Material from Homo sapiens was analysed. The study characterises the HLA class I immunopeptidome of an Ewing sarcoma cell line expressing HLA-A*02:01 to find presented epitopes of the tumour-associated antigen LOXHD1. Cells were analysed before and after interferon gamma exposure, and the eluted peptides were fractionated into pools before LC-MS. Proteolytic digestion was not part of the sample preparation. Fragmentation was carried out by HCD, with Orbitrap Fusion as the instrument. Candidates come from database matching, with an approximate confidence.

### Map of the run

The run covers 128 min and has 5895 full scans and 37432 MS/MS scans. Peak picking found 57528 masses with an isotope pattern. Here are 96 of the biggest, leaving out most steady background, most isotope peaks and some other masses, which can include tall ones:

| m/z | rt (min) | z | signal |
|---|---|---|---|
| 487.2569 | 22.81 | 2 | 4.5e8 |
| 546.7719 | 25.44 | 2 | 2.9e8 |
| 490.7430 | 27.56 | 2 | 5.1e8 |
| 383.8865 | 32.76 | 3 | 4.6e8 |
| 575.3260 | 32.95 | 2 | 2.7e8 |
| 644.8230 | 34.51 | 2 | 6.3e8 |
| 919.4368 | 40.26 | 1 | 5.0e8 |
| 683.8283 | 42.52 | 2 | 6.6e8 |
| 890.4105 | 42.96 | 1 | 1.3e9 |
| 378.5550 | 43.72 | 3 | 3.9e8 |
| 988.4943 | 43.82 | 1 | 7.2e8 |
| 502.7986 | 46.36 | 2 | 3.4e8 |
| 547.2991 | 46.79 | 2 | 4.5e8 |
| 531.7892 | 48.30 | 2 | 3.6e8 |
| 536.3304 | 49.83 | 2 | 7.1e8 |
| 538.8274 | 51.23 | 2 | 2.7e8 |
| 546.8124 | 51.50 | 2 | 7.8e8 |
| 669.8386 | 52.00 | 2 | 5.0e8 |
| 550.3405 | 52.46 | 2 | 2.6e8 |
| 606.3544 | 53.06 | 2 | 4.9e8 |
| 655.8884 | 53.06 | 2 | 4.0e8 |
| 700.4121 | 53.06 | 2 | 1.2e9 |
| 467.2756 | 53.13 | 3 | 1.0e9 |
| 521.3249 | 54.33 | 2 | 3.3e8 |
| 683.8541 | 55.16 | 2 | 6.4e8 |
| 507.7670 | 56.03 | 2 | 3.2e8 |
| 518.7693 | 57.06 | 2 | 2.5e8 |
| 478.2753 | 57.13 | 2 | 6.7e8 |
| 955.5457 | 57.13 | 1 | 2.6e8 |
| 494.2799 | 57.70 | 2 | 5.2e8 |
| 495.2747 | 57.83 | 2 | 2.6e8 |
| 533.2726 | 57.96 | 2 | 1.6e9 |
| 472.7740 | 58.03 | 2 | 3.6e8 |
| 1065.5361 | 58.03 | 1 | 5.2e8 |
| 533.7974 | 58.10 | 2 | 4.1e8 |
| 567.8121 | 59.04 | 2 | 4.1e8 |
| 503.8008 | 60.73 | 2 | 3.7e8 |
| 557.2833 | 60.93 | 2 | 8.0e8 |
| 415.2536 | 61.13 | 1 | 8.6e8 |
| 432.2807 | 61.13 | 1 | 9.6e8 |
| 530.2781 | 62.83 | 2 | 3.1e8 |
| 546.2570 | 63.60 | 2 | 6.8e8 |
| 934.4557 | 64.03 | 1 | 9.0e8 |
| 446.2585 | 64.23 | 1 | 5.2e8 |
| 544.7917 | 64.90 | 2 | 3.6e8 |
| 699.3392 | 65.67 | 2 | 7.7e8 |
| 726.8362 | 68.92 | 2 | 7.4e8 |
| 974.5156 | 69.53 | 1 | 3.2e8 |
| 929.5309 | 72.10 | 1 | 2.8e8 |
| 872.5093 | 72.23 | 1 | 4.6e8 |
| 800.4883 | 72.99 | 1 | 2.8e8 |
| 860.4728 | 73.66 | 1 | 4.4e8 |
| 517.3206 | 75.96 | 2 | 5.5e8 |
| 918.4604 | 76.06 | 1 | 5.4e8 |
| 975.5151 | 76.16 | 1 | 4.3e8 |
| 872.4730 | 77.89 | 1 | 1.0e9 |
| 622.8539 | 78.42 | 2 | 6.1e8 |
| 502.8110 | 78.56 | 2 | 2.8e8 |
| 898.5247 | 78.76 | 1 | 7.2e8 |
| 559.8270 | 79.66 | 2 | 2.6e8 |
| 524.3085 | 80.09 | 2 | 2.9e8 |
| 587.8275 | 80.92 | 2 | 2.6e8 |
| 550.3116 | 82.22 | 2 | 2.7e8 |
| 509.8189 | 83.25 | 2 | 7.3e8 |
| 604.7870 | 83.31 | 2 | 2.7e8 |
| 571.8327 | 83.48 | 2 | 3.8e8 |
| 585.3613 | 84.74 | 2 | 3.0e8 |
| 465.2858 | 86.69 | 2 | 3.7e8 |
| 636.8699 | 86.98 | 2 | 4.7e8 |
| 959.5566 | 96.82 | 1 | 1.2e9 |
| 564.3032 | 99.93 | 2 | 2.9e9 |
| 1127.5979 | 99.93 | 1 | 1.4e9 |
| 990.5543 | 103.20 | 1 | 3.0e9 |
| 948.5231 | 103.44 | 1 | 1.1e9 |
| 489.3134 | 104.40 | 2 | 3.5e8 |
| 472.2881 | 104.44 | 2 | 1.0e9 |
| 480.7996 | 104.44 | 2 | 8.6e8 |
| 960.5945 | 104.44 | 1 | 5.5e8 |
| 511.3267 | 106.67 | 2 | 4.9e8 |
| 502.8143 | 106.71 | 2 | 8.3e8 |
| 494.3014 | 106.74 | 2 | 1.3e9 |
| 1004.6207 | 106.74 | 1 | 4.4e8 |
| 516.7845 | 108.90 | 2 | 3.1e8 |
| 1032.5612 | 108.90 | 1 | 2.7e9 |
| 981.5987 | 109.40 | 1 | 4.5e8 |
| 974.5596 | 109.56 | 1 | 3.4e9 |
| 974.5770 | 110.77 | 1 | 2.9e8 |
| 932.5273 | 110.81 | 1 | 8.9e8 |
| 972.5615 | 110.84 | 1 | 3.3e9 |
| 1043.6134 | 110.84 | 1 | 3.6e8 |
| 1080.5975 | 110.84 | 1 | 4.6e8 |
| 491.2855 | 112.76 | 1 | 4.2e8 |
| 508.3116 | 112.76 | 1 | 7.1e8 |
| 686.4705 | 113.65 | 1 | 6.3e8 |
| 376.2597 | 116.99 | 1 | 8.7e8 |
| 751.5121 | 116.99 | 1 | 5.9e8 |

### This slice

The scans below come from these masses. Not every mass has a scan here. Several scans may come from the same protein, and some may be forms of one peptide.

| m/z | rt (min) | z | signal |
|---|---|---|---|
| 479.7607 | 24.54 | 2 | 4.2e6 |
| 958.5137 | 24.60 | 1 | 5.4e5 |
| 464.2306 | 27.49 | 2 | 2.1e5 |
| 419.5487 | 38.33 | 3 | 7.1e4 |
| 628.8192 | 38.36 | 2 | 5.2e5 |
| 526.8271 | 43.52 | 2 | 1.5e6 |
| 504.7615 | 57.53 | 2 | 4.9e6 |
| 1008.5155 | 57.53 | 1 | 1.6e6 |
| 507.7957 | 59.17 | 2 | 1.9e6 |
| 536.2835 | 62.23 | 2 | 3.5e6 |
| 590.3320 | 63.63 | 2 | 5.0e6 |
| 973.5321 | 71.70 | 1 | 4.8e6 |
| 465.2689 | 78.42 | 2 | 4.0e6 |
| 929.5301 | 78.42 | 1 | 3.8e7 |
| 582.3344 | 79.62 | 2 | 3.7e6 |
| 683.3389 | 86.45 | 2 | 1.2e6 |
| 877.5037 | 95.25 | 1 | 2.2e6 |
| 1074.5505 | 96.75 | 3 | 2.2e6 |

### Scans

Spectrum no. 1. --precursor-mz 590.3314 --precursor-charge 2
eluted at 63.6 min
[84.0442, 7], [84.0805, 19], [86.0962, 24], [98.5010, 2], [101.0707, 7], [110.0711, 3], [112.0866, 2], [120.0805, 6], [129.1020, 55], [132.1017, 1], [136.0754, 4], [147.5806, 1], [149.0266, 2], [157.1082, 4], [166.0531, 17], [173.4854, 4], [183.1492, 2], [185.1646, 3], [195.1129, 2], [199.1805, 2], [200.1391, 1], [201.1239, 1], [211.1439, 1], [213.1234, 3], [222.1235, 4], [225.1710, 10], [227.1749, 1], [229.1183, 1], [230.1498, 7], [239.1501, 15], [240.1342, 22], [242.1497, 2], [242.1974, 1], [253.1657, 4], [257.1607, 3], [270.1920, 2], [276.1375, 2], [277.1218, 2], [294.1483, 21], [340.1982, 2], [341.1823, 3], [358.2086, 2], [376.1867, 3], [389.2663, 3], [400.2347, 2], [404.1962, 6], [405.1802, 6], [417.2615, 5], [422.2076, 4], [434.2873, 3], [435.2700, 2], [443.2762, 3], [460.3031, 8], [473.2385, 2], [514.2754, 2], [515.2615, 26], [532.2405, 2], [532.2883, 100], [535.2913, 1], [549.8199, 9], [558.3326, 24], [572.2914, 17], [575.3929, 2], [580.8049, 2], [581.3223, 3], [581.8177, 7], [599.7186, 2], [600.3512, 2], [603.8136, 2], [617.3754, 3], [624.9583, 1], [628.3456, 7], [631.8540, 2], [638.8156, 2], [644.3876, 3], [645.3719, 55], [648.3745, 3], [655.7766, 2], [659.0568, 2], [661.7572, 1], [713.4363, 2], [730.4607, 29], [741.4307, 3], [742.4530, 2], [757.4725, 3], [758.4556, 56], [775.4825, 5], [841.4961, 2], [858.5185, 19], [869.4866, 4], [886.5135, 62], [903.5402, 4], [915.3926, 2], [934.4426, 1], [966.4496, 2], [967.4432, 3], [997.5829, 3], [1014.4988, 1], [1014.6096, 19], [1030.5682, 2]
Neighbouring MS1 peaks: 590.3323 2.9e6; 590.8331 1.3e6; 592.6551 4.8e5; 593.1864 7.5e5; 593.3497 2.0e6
Top hit: RLFDLIQKM[Oxidation]
Probability: 99%
Competing matches: n/a
Peak assignments: 532.2883 = b4+, 886.5135 = b7+, 758.4556 = b6+, 645.3719 = b5+, 730.4607 = a6+, 515.2615 = b4-NH3+, 558.3326 = precursor-CH4SO++, 86.0962 = L/I immonium, 294.1483 = y2+, 1014.6096 = b8+, 84.0805 = K-NH3 immonium, 858.5185 = a7+, 166.0531 = y1+, 581.8177 = precursor-NH3++, 101.0707 = Q immonium, 230.1498 = y2-CH4SO+, 84.0442 = Q-NH3 immonium, 628.3456 = b5-NH3+, 120.0805 = F immonium, 405.1802 = y3-NH3+, 404.1962 = y3-H2O+, 417.2615 = b3+, 253.1657 = b2-NH3+, 869.4866 = b7-NH3+, 422.2076 = y3+, 648.3745 = y5+, 617.3754 = a5+, 257.1607 = int(QK), 376.1867 = int(LFD), 389.2663 = a3+, 581.3223 = precursor-H2O++, 741.4307 = b6-NH3+, 997.5829 = b8-NH3+, 112.0866 = R-NH3 immonium, 270.1920 = b2+, 242.1497 = int(IQ), 400.2347 = b3-NH3+, 277.1218 = y2-NH3+, 358.2086 = y3-CH4SO+, 276.1375 = y2-H2O+, 514.2754 = b4-H2O+, 199.1805 = int(LI-CO), 201.1239 = int(DL-CO), 229.1183 = int(DL), 535.2913 = y4+, 227.1749 = int(LI), 242.1974 = a2+

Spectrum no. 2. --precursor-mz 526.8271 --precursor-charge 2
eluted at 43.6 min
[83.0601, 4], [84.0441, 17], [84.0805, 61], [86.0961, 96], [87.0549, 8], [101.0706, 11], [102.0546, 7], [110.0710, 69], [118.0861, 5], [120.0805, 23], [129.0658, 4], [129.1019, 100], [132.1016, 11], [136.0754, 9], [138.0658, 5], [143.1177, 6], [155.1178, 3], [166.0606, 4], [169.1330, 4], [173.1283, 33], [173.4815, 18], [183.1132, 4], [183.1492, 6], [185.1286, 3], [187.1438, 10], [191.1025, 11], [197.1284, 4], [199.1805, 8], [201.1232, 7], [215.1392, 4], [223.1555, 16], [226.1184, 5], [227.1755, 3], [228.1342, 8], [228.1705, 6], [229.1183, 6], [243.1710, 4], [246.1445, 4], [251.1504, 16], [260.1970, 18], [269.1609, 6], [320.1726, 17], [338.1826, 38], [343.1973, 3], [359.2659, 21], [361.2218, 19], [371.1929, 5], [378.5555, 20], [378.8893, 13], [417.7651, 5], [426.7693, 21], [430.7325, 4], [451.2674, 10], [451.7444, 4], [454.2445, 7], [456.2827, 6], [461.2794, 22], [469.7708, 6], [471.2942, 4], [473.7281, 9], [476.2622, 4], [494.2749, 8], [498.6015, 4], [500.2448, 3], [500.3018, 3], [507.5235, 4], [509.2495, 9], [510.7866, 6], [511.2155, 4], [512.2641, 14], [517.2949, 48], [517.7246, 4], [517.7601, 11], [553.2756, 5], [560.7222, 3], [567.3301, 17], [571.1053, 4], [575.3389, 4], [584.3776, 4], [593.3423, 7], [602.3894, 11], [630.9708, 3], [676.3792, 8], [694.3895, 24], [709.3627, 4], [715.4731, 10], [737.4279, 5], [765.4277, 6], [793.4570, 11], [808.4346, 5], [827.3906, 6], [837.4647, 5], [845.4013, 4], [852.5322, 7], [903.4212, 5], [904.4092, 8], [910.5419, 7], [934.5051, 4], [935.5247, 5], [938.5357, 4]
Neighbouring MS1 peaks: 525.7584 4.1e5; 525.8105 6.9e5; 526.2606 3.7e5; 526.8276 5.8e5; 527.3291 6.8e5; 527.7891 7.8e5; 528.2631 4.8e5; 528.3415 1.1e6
Top hit: SLHIKDVKL
Probability: 99%
Competing matches: n/a
Peak assignments: 86.0961 = L/I immonium, 110.0710 = H immonium, 84.0805 = K-NH3 immonium, 338.1826 = b3+, 173.1283 = a2+, 694.3895 = b6+, 461.2794 = b8++, 426.7693 = y7++, 359.2659 = y3+, 260.1970 = y2+, 320.1726 = b3-H2O+, 602.3894 = y5+, 793.4570 = b7+, 132.1016 = y1+, 451.2674 = b4+, 715.4731 = y6+, 494.2749 = int(HIKD), 676.3792 = b6-H2O+, 852.5322 = y7+, 201.1232 = b2+, 456.2827 = y4-H2O+, 417.7651 = y7-H2O++, 243.1710 = y2-NH3+, 584.3776 = y5-H2O+, 183.1132 = b2-H2O+, 471.2942 = int(KDVK), 343.1973 = int(KDV)

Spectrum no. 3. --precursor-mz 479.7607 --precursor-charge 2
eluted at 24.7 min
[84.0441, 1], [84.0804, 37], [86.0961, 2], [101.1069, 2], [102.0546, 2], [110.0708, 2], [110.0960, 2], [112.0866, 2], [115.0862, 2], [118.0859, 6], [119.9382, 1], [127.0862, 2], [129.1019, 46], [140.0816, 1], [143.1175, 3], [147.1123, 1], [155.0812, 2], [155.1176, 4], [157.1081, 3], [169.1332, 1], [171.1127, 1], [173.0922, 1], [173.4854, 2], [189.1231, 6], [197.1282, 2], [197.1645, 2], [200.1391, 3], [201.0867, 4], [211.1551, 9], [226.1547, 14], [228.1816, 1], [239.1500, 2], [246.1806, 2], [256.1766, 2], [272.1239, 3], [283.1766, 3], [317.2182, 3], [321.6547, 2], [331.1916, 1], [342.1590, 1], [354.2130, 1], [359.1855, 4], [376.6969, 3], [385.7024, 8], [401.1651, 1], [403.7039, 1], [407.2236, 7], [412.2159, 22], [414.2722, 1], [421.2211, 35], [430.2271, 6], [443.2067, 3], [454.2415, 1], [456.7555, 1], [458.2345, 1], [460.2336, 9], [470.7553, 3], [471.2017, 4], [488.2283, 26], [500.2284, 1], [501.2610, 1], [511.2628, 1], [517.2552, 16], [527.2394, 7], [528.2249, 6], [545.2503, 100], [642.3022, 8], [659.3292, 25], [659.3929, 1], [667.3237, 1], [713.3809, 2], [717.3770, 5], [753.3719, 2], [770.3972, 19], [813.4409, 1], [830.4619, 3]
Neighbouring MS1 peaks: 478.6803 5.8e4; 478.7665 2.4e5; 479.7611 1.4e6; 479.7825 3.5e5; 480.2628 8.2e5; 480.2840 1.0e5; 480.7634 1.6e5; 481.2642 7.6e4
Top hit: RVCEGPKAV
Probability: 99%
Competing matches: n/a
Peak assignments: 545.2503 = b5+, 84.0804 = K-NH3 immonium, 421.2211 = b8++, 488.2283 = b4+, 412.2159 = b8-H2O++, 770.3972 = b7+, 517.2552 = a5+, 226.1547 = int(PK), 460.2336 = a4+, 385.7024 = b7++, 642.3022 = b6+, 527.2394 = b5-H2O+, 118.0859 = y1+, 528.2249 = b5-NH3+, 189.1231 = y2+, 359.1855 = b3+, 471.2017 = b4-NH3+, 470.7553 = precursor-H2O++, 200.1391 = int(KA), 376.6969 = b7-H2O++, 283.1766 = int(GPK), 317.2182 = y3+, 753.3719 = b7-NH3+, 256.1766 = b2+, 127.0862 = int(GP-CO), 239.1500 = b2-NH3+, 155.0812 = int(GP), 112.0866 = R-NH3 immonium, 102.0546 = E immonium, 101.1069 = K immonium, 321.6547 = b6++, 228.1816 = a2+, 354.2130 = int(GPKA), 84.0441 = E-H2O immonium, 414.2722 = y4+, 342.1590 = b3-NH3+, 331.1916 = a3+, 171.1127 = y2-H2O+

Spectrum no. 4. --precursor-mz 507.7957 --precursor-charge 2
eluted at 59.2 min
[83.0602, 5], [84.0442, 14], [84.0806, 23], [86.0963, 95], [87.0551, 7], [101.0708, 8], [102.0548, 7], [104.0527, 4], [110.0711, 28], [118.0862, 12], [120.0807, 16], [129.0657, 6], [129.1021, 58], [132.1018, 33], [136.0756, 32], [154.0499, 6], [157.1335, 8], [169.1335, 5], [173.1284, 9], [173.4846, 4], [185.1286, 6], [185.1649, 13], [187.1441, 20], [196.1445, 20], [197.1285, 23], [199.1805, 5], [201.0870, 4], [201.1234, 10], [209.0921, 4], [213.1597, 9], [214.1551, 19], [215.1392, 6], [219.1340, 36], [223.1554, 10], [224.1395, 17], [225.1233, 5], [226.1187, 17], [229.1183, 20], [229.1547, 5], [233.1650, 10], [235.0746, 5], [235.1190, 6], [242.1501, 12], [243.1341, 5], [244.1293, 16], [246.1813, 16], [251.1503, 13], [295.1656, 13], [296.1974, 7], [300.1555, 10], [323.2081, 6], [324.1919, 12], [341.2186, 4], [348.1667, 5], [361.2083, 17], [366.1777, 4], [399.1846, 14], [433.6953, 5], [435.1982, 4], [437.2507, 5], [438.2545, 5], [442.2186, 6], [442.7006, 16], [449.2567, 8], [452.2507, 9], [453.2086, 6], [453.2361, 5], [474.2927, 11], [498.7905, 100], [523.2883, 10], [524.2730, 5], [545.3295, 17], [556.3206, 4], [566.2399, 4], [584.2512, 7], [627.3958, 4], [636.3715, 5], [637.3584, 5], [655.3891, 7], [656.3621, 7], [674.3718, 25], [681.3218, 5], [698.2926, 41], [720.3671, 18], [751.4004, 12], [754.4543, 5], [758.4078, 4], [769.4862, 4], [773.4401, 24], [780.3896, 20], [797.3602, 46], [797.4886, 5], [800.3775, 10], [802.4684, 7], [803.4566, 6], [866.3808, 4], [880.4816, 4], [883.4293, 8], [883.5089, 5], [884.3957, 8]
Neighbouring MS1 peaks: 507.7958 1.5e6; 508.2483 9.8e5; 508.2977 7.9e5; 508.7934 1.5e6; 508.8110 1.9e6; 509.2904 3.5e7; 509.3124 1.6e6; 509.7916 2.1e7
Top hit: QLVEALDKV
Probability: 99%
Competing matches: n/a
Peak assignments: 498.7905 = precursor-H2O++, 86.0963 = L/I immonium, 674.3718 = y6+, 773.4401 = y7+, 84.0806 = K-NH3 immonium, 214.1551 = a2+, 545.3295 = y5+, 361.2083 = y3+, 224.1395 = b2-H2O+, 246.1813 = y2+, 84.0442 = E-H2O immonium, 324.1919 = b3-NH3+, 242.1501 = b2+, 751.4004 = b7-H2O+, 118.0862 = y1+, 474.2927 = y4+, 300.1555 = int(VEA), 523.2883 = b5-H2O+, 452.2507 = b4-H2O+, 449.2567 = b8++, 101.0708 = a1+, 102.0548 = E immonium, 656.3621 = y6-H2O+, 323.2081 = b3-H2O+, 524.2730 = b5-NH3+, 225.1233 = b2-NH3+, 453.2361 = b4-NH3+, 229.1547 = y2-NH3+, 637.3584 = b6-NH3+, 636.3715 = b6-H2O+, 341.2186 = b3+, 880.4816 = b8-NH3+

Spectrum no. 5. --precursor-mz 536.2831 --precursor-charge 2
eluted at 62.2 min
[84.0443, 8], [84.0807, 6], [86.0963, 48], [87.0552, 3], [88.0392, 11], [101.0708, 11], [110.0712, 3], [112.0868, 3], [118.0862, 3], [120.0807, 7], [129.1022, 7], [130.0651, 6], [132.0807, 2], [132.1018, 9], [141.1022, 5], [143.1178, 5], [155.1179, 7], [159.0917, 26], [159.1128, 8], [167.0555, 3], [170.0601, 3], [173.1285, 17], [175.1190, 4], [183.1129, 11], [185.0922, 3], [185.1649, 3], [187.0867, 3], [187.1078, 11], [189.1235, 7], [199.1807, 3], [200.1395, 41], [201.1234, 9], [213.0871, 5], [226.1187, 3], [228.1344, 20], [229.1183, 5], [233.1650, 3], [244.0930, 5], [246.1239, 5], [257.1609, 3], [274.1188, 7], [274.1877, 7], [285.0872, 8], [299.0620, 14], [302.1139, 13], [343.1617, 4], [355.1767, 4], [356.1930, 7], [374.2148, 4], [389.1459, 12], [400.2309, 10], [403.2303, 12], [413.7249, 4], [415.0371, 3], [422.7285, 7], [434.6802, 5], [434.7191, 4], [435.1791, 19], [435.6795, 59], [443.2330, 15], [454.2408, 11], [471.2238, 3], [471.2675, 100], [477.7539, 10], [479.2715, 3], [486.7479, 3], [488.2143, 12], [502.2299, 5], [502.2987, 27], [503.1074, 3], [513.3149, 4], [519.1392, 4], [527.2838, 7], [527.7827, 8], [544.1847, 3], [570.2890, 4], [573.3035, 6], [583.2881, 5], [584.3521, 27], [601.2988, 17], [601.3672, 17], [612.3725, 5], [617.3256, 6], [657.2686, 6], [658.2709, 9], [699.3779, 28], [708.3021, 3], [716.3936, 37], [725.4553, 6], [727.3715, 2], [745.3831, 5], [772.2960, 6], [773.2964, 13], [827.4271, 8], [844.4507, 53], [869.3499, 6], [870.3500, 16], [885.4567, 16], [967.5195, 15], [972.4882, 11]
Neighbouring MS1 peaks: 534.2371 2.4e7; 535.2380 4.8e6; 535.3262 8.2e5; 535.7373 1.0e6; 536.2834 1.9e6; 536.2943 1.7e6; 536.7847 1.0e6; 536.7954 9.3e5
Top hit: VSWDIPGARA
Probability: 99%
Competing matches: n/a
Peak assignments: 471.2675 = y5+, 86.0963 = L/I immonium, 699.3779 = y7+, 584.3521 = y6+, 159.0917 = W immonium, 601.2988 = b5+, 885.4567 = y8+, 443.2330 = y8++, 389.1459 = int(SWD), 488.2143 = b4+, 187.1078 = b2+, 972.4882 = y9+, 88.0392 = D immonium, 454.2408 = y5-NH3+, 159.1128 = a2+, 573.3035 = a5+, 583.2881 = b5-H2O+, 502.2299 = int(SWDI), 355.1767 = b3-H2O+, 374.2148 = y4+, 434.7191 = y8-NH3++, 226.1187 = int(PGA), 112.0868 = R-NH3 immonium, 486.7479 = y9++
Likely interfering peptide: NLQDVVERV (2+, m/z 536.29): 118.0862 = y1+, 228.1344 = b2+, 274.1877 = y2+, 356.1930 = b3+, 403.2303 = y3+, 471.2238 = b4+, 502.2987 = y4+, 570.2890 = b5+, 601.3672 = y5+, 716.3936 = y6+, 844.4507 = y7+

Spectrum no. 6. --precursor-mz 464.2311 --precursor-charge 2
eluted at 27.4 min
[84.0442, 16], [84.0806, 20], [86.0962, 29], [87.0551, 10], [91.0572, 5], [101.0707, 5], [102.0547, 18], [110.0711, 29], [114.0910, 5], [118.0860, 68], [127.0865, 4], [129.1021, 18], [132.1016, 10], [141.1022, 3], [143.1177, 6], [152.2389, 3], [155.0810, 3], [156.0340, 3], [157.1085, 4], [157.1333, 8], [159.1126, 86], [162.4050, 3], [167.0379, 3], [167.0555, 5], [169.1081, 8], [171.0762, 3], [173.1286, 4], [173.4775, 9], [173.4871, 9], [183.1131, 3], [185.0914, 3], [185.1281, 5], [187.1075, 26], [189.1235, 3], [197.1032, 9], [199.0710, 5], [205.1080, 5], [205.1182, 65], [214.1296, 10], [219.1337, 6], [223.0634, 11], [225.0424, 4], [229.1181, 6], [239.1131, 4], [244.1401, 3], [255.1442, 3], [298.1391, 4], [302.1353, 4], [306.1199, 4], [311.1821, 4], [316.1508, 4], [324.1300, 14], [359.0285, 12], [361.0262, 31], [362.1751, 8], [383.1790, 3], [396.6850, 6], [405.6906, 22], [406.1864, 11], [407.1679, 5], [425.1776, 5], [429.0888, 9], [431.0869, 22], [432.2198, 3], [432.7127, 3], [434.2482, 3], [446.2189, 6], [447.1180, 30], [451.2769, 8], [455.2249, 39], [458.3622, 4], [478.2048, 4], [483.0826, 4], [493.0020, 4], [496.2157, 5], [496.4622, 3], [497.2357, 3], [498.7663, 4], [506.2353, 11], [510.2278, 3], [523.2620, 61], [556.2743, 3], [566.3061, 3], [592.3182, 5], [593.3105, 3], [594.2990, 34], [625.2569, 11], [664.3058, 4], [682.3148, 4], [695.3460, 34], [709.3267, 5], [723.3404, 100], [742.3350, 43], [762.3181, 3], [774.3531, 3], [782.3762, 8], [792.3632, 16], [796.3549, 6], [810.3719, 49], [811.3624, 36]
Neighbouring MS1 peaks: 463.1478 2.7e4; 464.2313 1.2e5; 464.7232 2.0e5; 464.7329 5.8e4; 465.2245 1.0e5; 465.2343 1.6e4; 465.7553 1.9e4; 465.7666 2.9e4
Top hit: RGPPDAESV
Probability: 95%
Competing matches: n/a
Peak assignments: 723.3404 = b7+, 118.0860 = y1+, 205.1182 = y2+, 523.2620 = b5+, 810.3719 = b8+, 455.2249 = precursor-H2O++, 594.2990 = b6+, 695.3460 = a7+, 187.1075 = y2-H2O+, 405.6906 = b8++, 102.0547 = E immonium, 84.0442 = E-H2O immonium, 792.3632 = b8-H2O+, 506.2353 = b5-NH3+, 214.1296 = b2+, 197.1032 = b2-NH3+, 782.3762 = a8+, 362.1751 = b7++, 396.6850 = b8-H2O++, 316.1508 = y3-H2O+, 127.0865 = int(GP-CO), 311.1821 = b3+, 566.3061 = a6+, 155.0810 = int(GP)

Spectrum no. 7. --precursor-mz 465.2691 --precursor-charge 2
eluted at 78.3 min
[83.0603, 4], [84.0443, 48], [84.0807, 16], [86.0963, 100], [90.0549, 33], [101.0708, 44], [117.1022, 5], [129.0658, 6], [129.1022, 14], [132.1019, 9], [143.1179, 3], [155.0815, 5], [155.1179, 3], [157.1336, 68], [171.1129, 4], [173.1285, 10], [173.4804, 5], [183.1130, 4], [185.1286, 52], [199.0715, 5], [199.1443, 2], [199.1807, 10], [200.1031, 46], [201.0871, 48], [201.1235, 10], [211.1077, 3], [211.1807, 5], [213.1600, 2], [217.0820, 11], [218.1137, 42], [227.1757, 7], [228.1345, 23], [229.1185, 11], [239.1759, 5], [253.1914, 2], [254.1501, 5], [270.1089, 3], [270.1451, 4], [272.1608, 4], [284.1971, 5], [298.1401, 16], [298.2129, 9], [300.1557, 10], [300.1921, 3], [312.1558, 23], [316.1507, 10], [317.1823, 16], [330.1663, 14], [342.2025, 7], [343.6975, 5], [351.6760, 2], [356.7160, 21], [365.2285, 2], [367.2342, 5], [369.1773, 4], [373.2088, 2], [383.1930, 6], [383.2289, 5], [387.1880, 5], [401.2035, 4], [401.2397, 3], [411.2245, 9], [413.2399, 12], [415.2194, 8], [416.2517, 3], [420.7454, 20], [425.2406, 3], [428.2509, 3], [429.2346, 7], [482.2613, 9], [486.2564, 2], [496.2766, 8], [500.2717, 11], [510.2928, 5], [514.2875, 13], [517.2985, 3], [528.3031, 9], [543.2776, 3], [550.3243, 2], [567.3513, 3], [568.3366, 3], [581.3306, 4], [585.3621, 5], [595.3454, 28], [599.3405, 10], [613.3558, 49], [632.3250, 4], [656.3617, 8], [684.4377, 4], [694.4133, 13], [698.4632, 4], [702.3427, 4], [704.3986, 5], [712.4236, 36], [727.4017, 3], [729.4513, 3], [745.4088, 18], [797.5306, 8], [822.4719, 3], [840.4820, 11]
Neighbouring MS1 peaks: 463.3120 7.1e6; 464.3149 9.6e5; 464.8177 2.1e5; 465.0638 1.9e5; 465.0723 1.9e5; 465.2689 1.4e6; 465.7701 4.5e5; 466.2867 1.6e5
Top hit: ALLDTVVQA
Probability: 99%
Competing matches: n/a
Peak assignments: 86.0963 = L/I immonium, 157.1336 = a2+, 185.1286 = b2+, 613.3558 = b6+, 201.0871 = y2-NH3+, 84.0443 = Q-NH3 immonium, 200.1031 = y2-H2O+, 101.0708 = Q immonium, 218.1137 = y2+, 712.4236 = b7+, 90.0549 = y1+, 595.3454 = b6-H2O+, 312.1558 = int(LDT-H2O), 228.1345 = int(VQ), 745.4088 = y7+, 317.1823 = y3+, 298.1401 = int(DTV-H2O), 330.1663 = int(LDT), 514.2875 = b5+, 694.4133 = b7-H2O+, 413.2399 = b4+, 500.2717 = y5-NH3+, 229.1185 = int(LD), 840.4820 = b8+, 217.0820 = int(DT), 201.1235 = int(TV), 199.1807 = int(LL-CO), 316.1507 = int(DTV), 300.1557 = y3-NH3+, 173.1285 = int(TV-CO), 298.2129 = b3+, 415.2194 = int(DTVV), 496.2766 = b5-H2O+, 227.1757 = int(LL), 429.2346 = int(LDTV), 342.2025 = int(LLD), 585.3621 = a6+, 199.0715 = int(DT-H2O), 183.1130 = int(TV-H2O), 632.3250 = y6+, 416.2517 = y4+, 300.1921 = int(TVV), 428.2509 = int(TVVQ), 822.4719 = b8-H2O+, 517.2985 = y5+, 727.4017 = y7-H2O+, 199.1443 = int(VV)

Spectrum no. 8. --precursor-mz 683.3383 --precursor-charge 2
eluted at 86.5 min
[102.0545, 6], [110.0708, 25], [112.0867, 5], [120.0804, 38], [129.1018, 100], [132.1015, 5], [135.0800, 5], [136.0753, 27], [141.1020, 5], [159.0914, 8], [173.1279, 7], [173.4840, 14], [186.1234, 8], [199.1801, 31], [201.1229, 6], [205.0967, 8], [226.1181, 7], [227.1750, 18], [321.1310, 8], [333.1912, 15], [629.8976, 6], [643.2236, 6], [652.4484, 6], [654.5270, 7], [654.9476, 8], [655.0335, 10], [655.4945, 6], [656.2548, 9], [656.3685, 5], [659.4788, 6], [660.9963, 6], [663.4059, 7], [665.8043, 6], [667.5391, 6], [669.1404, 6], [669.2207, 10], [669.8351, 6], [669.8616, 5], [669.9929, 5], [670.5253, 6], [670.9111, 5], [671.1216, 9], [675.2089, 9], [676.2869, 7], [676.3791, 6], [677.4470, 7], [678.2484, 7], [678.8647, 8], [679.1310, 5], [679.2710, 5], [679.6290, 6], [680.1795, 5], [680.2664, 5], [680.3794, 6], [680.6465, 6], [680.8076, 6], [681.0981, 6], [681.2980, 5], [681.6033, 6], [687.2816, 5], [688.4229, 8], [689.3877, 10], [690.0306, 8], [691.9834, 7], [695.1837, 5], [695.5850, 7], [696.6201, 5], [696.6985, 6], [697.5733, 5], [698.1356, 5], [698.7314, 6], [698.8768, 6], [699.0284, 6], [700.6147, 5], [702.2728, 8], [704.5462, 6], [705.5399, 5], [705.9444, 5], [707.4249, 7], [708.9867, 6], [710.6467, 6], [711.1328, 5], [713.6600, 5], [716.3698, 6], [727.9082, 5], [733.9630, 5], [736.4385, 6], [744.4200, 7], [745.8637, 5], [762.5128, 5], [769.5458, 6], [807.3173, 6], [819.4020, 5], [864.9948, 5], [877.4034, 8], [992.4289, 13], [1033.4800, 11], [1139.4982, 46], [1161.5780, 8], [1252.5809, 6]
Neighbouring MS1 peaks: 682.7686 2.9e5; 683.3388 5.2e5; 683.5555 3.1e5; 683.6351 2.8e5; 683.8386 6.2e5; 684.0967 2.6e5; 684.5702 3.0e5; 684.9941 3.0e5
Top hit: ILFDSDDNIKW
Probability: 99%
Competing matches: n/a
Peak assignments: 1139.4982 = y9+, 120.0804 = F immonium, 199.1801 = a2+, 227.1750 = b2+, 333.1912 = y2+, 992.4289 = y8+, 1033.4800 = b9+, 159.0914 = W immonium, 1161.5780 = b10+, 877.4034 = y7+, 205.0967 = y1+, 1252.5809 = y10+

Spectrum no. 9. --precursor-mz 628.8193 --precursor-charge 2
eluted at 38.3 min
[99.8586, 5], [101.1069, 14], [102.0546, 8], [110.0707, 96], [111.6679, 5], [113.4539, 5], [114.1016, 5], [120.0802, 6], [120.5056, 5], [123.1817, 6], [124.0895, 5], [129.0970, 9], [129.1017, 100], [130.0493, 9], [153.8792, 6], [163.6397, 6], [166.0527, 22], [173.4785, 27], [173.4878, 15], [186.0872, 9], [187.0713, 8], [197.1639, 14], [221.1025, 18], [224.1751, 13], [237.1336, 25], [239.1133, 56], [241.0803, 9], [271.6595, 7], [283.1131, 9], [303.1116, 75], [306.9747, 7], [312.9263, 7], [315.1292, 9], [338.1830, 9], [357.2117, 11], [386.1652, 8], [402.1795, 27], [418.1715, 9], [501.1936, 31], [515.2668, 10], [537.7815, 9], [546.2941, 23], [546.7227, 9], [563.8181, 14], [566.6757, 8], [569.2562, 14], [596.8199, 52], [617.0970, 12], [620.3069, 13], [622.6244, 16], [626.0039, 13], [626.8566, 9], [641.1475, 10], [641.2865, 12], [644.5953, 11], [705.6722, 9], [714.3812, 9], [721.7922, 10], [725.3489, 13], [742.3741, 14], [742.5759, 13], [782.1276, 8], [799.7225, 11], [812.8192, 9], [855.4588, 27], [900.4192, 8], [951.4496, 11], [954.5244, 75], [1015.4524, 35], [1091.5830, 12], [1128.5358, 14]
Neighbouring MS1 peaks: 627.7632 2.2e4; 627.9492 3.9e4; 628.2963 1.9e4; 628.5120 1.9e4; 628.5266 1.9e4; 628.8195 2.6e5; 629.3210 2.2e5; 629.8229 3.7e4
Top hit: KLDAENAIVHM[Oxidation]
Probability: 99%
Competing matches: n/a
Peak assignments: 110.0707 = H immonium, 954.5244 = b9+, 303.1116 = y2+, 239.1133 = y2-CH4SO+, 596.8199 = precursor-CH4SO++, 1015.4524 = y9+, 402.1795 = y3+, 855.4588 = b8+, 237.1336 = int(VH), 546.2941 = b10++, 166.0527 = y1+, 101.1069 = a1+, 742.3741 = b7+, 1128.5358 = y10+, 224.1751 = b2-H2O+, 725.3489 = b7-NH3+, 620.3069 = precursor-NH3++, 1091.5830 = b10+, 357.2117 = b3+, 951.4496 = y9-CH4SO+, 515.2668 = y4+, 315.1292 = int(AEN), 338.1830 = y3-CH4SO+, 186.0872 = int(NA), 714.3812 = a7+, 537.7815 = b10-NH3++, 900.4192 = y8+, 102.0546 = E immonium, 187.0713 = int(DA), 386.1652 = int(AENA)

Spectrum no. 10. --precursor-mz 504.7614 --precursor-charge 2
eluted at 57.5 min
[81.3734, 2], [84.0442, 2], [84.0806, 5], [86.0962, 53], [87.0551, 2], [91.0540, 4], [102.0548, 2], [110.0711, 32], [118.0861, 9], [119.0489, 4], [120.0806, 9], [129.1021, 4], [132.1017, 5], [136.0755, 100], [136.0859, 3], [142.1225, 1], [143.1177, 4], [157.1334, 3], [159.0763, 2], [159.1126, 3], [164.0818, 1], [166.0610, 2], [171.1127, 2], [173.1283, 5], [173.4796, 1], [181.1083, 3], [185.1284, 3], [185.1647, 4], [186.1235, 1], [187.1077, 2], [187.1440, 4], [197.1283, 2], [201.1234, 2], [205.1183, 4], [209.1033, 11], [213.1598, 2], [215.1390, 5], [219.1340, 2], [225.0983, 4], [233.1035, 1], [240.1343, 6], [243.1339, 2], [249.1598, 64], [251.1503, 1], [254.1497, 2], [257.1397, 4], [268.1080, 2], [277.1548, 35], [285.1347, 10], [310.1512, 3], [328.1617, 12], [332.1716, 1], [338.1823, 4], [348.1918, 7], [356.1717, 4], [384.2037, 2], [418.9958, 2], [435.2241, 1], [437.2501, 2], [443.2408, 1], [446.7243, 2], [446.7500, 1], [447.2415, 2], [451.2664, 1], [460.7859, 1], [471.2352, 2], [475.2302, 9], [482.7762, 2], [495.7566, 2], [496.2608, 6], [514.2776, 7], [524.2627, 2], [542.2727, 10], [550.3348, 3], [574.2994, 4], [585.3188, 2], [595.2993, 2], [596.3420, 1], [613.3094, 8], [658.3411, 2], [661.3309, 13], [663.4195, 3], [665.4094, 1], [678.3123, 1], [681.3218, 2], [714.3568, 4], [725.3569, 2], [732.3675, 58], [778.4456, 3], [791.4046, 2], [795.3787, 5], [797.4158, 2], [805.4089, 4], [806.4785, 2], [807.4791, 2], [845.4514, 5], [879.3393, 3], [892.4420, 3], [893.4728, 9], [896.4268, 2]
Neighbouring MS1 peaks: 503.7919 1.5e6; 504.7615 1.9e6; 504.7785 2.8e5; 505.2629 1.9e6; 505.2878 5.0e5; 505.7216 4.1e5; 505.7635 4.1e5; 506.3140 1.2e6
Top hit: YLASVFHAT
Probability: 99%
Competing matches: n/a
Peak assignments: 136.0755 = Y immonium, 249.1598 = a2+, 732.3675 = y7+, 86.0962 = L/I immonium, 277.1548 = b2+, 110.0711 = H immonium, 661.3309 = y6+, 328.1617 = y3+, 209.1033 = int(HA), 285.1347 = int(FH), 120.0806 = F immonium, 475.2302 = y4+, 348.1918 = b3+, 845.4514 = y8+, 356.1717 = int(FHA), 714.3568 = y7-H2O+, 257.1397 = int(FH-CO), 574.2994 = y5+, 181.1083 = int(HA-CO), 310.1512 = y3-H2O+, 157.1334 = int(LA-CO), 185.1284 = int(LA), 159.1126 = int(SV-CO), 495.7566 = precursor-H2O++, 471.2352 = int(SVFH), 384.2037 = int(VFH), 102.0548 = y1-H2O+, 187.1077 = int(SV), 159.0763 = int(AS), 435.2241 = b4+

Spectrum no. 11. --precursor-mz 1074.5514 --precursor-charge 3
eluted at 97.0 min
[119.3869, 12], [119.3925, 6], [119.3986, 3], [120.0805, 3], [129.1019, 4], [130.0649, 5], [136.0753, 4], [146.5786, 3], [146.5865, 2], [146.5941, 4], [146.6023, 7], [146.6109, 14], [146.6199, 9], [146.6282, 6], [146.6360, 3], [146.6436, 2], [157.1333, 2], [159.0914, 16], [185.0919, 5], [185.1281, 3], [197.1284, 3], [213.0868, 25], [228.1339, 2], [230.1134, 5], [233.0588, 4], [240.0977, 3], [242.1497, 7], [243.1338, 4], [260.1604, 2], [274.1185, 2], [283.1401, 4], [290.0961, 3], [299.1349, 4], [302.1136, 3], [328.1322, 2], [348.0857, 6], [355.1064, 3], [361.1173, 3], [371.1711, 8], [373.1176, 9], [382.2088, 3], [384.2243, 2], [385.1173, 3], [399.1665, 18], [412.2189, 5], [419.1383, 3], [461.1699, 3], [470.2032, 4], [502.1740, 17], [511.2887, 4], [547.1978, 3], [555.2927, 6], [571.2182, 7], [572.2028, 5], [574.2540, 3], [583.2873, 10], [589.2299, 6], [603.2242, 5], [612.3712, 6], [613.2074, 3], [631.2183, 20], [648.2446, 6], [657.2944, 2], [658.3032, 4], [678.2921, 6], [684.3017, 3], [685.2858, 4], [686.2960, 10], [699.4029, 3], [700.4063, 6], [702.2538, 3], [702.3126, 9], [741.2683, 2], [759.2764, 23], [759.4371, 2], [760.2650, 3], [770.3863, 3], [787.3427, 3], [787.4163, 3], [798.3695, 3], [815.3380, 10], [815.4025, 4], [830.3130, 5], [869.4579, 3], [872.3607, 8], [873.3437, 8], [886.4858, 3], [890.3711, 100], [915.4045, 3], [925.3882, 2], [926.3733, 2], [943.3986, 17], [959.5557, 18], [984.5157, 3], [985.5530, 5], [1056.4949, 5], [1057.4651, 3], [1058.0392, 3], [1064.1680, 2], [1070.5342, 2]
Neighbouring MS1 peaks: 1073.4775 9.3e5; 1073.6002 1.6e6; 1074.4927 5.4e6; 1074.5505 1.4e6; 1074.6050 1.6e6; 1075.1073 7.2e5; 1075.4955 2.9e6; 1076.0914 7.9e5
Top hit: no confident match

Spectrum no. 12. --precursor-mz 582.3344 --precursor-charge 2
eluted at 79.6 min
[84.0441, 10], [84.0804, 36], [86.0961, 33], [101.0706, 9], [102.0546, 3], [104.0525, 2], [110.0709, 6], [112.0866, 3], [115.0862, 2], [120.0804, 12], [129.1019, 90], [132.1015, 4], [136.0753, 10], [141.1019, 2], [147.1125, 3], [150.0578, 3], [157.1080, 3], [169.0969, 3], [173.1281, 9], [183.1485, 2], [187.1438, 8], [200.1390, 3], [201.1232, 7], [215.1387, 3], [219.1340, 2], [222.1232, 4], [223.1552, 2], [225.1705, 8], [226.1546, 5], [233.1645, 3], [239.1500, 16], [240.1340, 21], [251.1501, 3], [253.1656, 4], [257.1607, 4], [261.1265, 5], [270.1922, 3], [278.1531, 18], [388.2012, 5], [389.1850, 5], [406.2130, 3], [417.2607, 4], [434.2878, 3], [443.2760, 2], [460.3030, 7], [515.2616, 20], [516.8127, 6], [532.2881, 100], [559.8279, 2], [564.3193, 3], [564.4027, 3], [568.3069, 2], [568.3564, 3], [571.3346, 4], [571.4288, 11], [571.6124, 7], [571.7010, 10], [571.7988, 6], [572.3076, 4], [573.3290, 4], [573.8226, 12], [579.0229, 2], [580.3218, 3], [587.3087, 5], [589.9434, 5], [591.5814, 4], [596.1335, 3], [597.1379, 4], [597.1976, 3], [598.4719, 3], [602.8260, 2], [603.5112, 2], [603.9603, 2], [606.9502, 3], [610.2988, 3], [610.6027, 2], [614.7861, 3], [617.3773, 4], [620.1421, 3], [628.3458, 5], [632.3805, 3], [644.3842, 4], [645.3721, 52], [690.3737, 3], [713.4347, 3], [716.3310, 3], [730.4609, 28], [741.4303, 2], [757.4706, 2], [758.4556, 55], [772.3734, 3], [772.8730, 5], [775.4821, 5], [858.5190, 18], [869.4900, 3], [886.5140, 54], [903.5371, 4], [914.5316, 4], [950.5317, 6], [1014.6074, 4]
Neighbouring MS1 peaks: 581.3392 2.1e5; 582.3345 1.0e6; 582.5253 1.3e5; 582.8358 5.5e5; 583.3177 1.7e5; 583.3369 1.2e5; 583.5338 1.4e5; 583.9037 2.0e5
Compared with scan 1, the neutral mass is about 15.99 Da lighter. The peaks in common include scan 1's b2+, b3+, b4+, b5+, b6+, b7+ and b8+. Shifted by that mass: scan 1's y1+ to 150.0578, y2+ to 278.1531, y3+ to 406.2130, y5+ to 632.3805.
Top hit: RLFDLIQKM
Probability: 99%
Competing matches: n/a
Peak assignments: 532.2881 = b4+, 758.4556 = b6+, 886.5140 = b7+, 645.3721 = b5+, 84.0804 = K-NH3 immonium, 86.0961 = L/I immonium, 730.4609 = a6+, 515.2616 = b4-NH3+, 278.1531 = y2+, 858.5190 = a7+, 573.8226 = precursor-NH3++, 120.0804 = F immonium, 84.0441 = Q-NH3 immonium, 101.0706 = Q immonium, 628.3458 = b5-NH3+, 388.2012 = y3-H2O+, 389.1850 = y3-NH3+, 261.1265 = y2-NH3+, 253.1656 = b2-NH3+, 617.3773 = a5+, 257.1607 = int(QK), 1014.6074 = b8+, 417.2607 = b3+, 573.3290 = precursor-H2O++, 270.1922 = b2+, 869.4900 = b7-NH3+, 406.2130 = y3+, 632.3805 = y5+, 112.0866 = R-NH3 immonium, 150.0578 = y1+, 104.0525 = M immonium, 741.4303 = b6-NH3+

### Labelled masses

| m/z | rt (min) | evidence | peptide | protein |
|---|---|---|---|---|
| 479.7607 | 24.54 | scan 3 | RVCEGPKAV | CSDE1 |
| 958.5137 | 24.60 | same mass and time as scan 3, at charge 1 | RVCEGPKAV | CSDE1 |
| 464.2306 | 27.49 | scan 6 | RGPPDAESV | CACNA1H |
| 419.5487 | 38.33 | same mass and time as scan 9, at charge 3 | KLDAENAIVHM[Oxidation] | TIAL1 |
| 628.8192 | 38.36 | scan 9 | KLDAENAIVHM[Oxidation] | TIAL1 |
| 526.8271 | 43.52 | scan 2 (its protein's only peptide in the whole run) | SLHIKDVKL | NCAM2 (rests on one peptide) |
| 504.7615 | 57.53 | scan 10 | YLASVFHAT | SERPINH1 |
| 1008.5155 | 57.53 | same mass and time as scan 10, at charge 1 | YLASVFHAT | SERPINH1 |
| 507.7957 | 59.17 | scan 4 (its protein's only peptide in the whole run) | QLVEALDKV | FGFR4 (rests on one peptide) |
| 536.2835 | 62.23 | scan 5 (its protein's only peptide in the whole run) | VSWDIPGARA | GLA (rests on one peptide) |
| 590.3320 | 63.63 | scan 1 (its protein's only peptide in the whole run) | RLFDLIQKM[Oxidation] | CLK1 (rests on one peptide) |
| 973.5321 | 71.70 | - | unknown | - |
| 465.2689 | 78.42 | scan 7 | ALLDTVVQA | CACNA1H (or a close relative) |
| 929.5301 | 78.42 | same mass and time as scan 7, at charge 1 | ALLDTVVQA | CACNA1H (or a close relative) |
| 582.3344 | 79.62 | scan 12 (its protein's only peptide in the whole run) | RLFDLIQKM | CLK1 (rests on one peptide) |
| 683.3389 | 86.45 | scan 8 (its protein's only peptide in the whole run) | ILFDSDDNIKW | TMEM132B (rests on one peptide) |
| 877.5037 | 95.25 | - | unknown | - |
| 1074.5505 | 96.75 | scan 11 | unknown | - |

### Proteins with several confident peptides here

- Scans 6 and 7: 2 peptides of Voltage-dependent T-type calcium channel subunit alpha-1H (CACNA1H, O95180). These scans cover residues 564-572 and 1737-1745 of its 2353 residues. 1 of the peptides could also come from a close relative.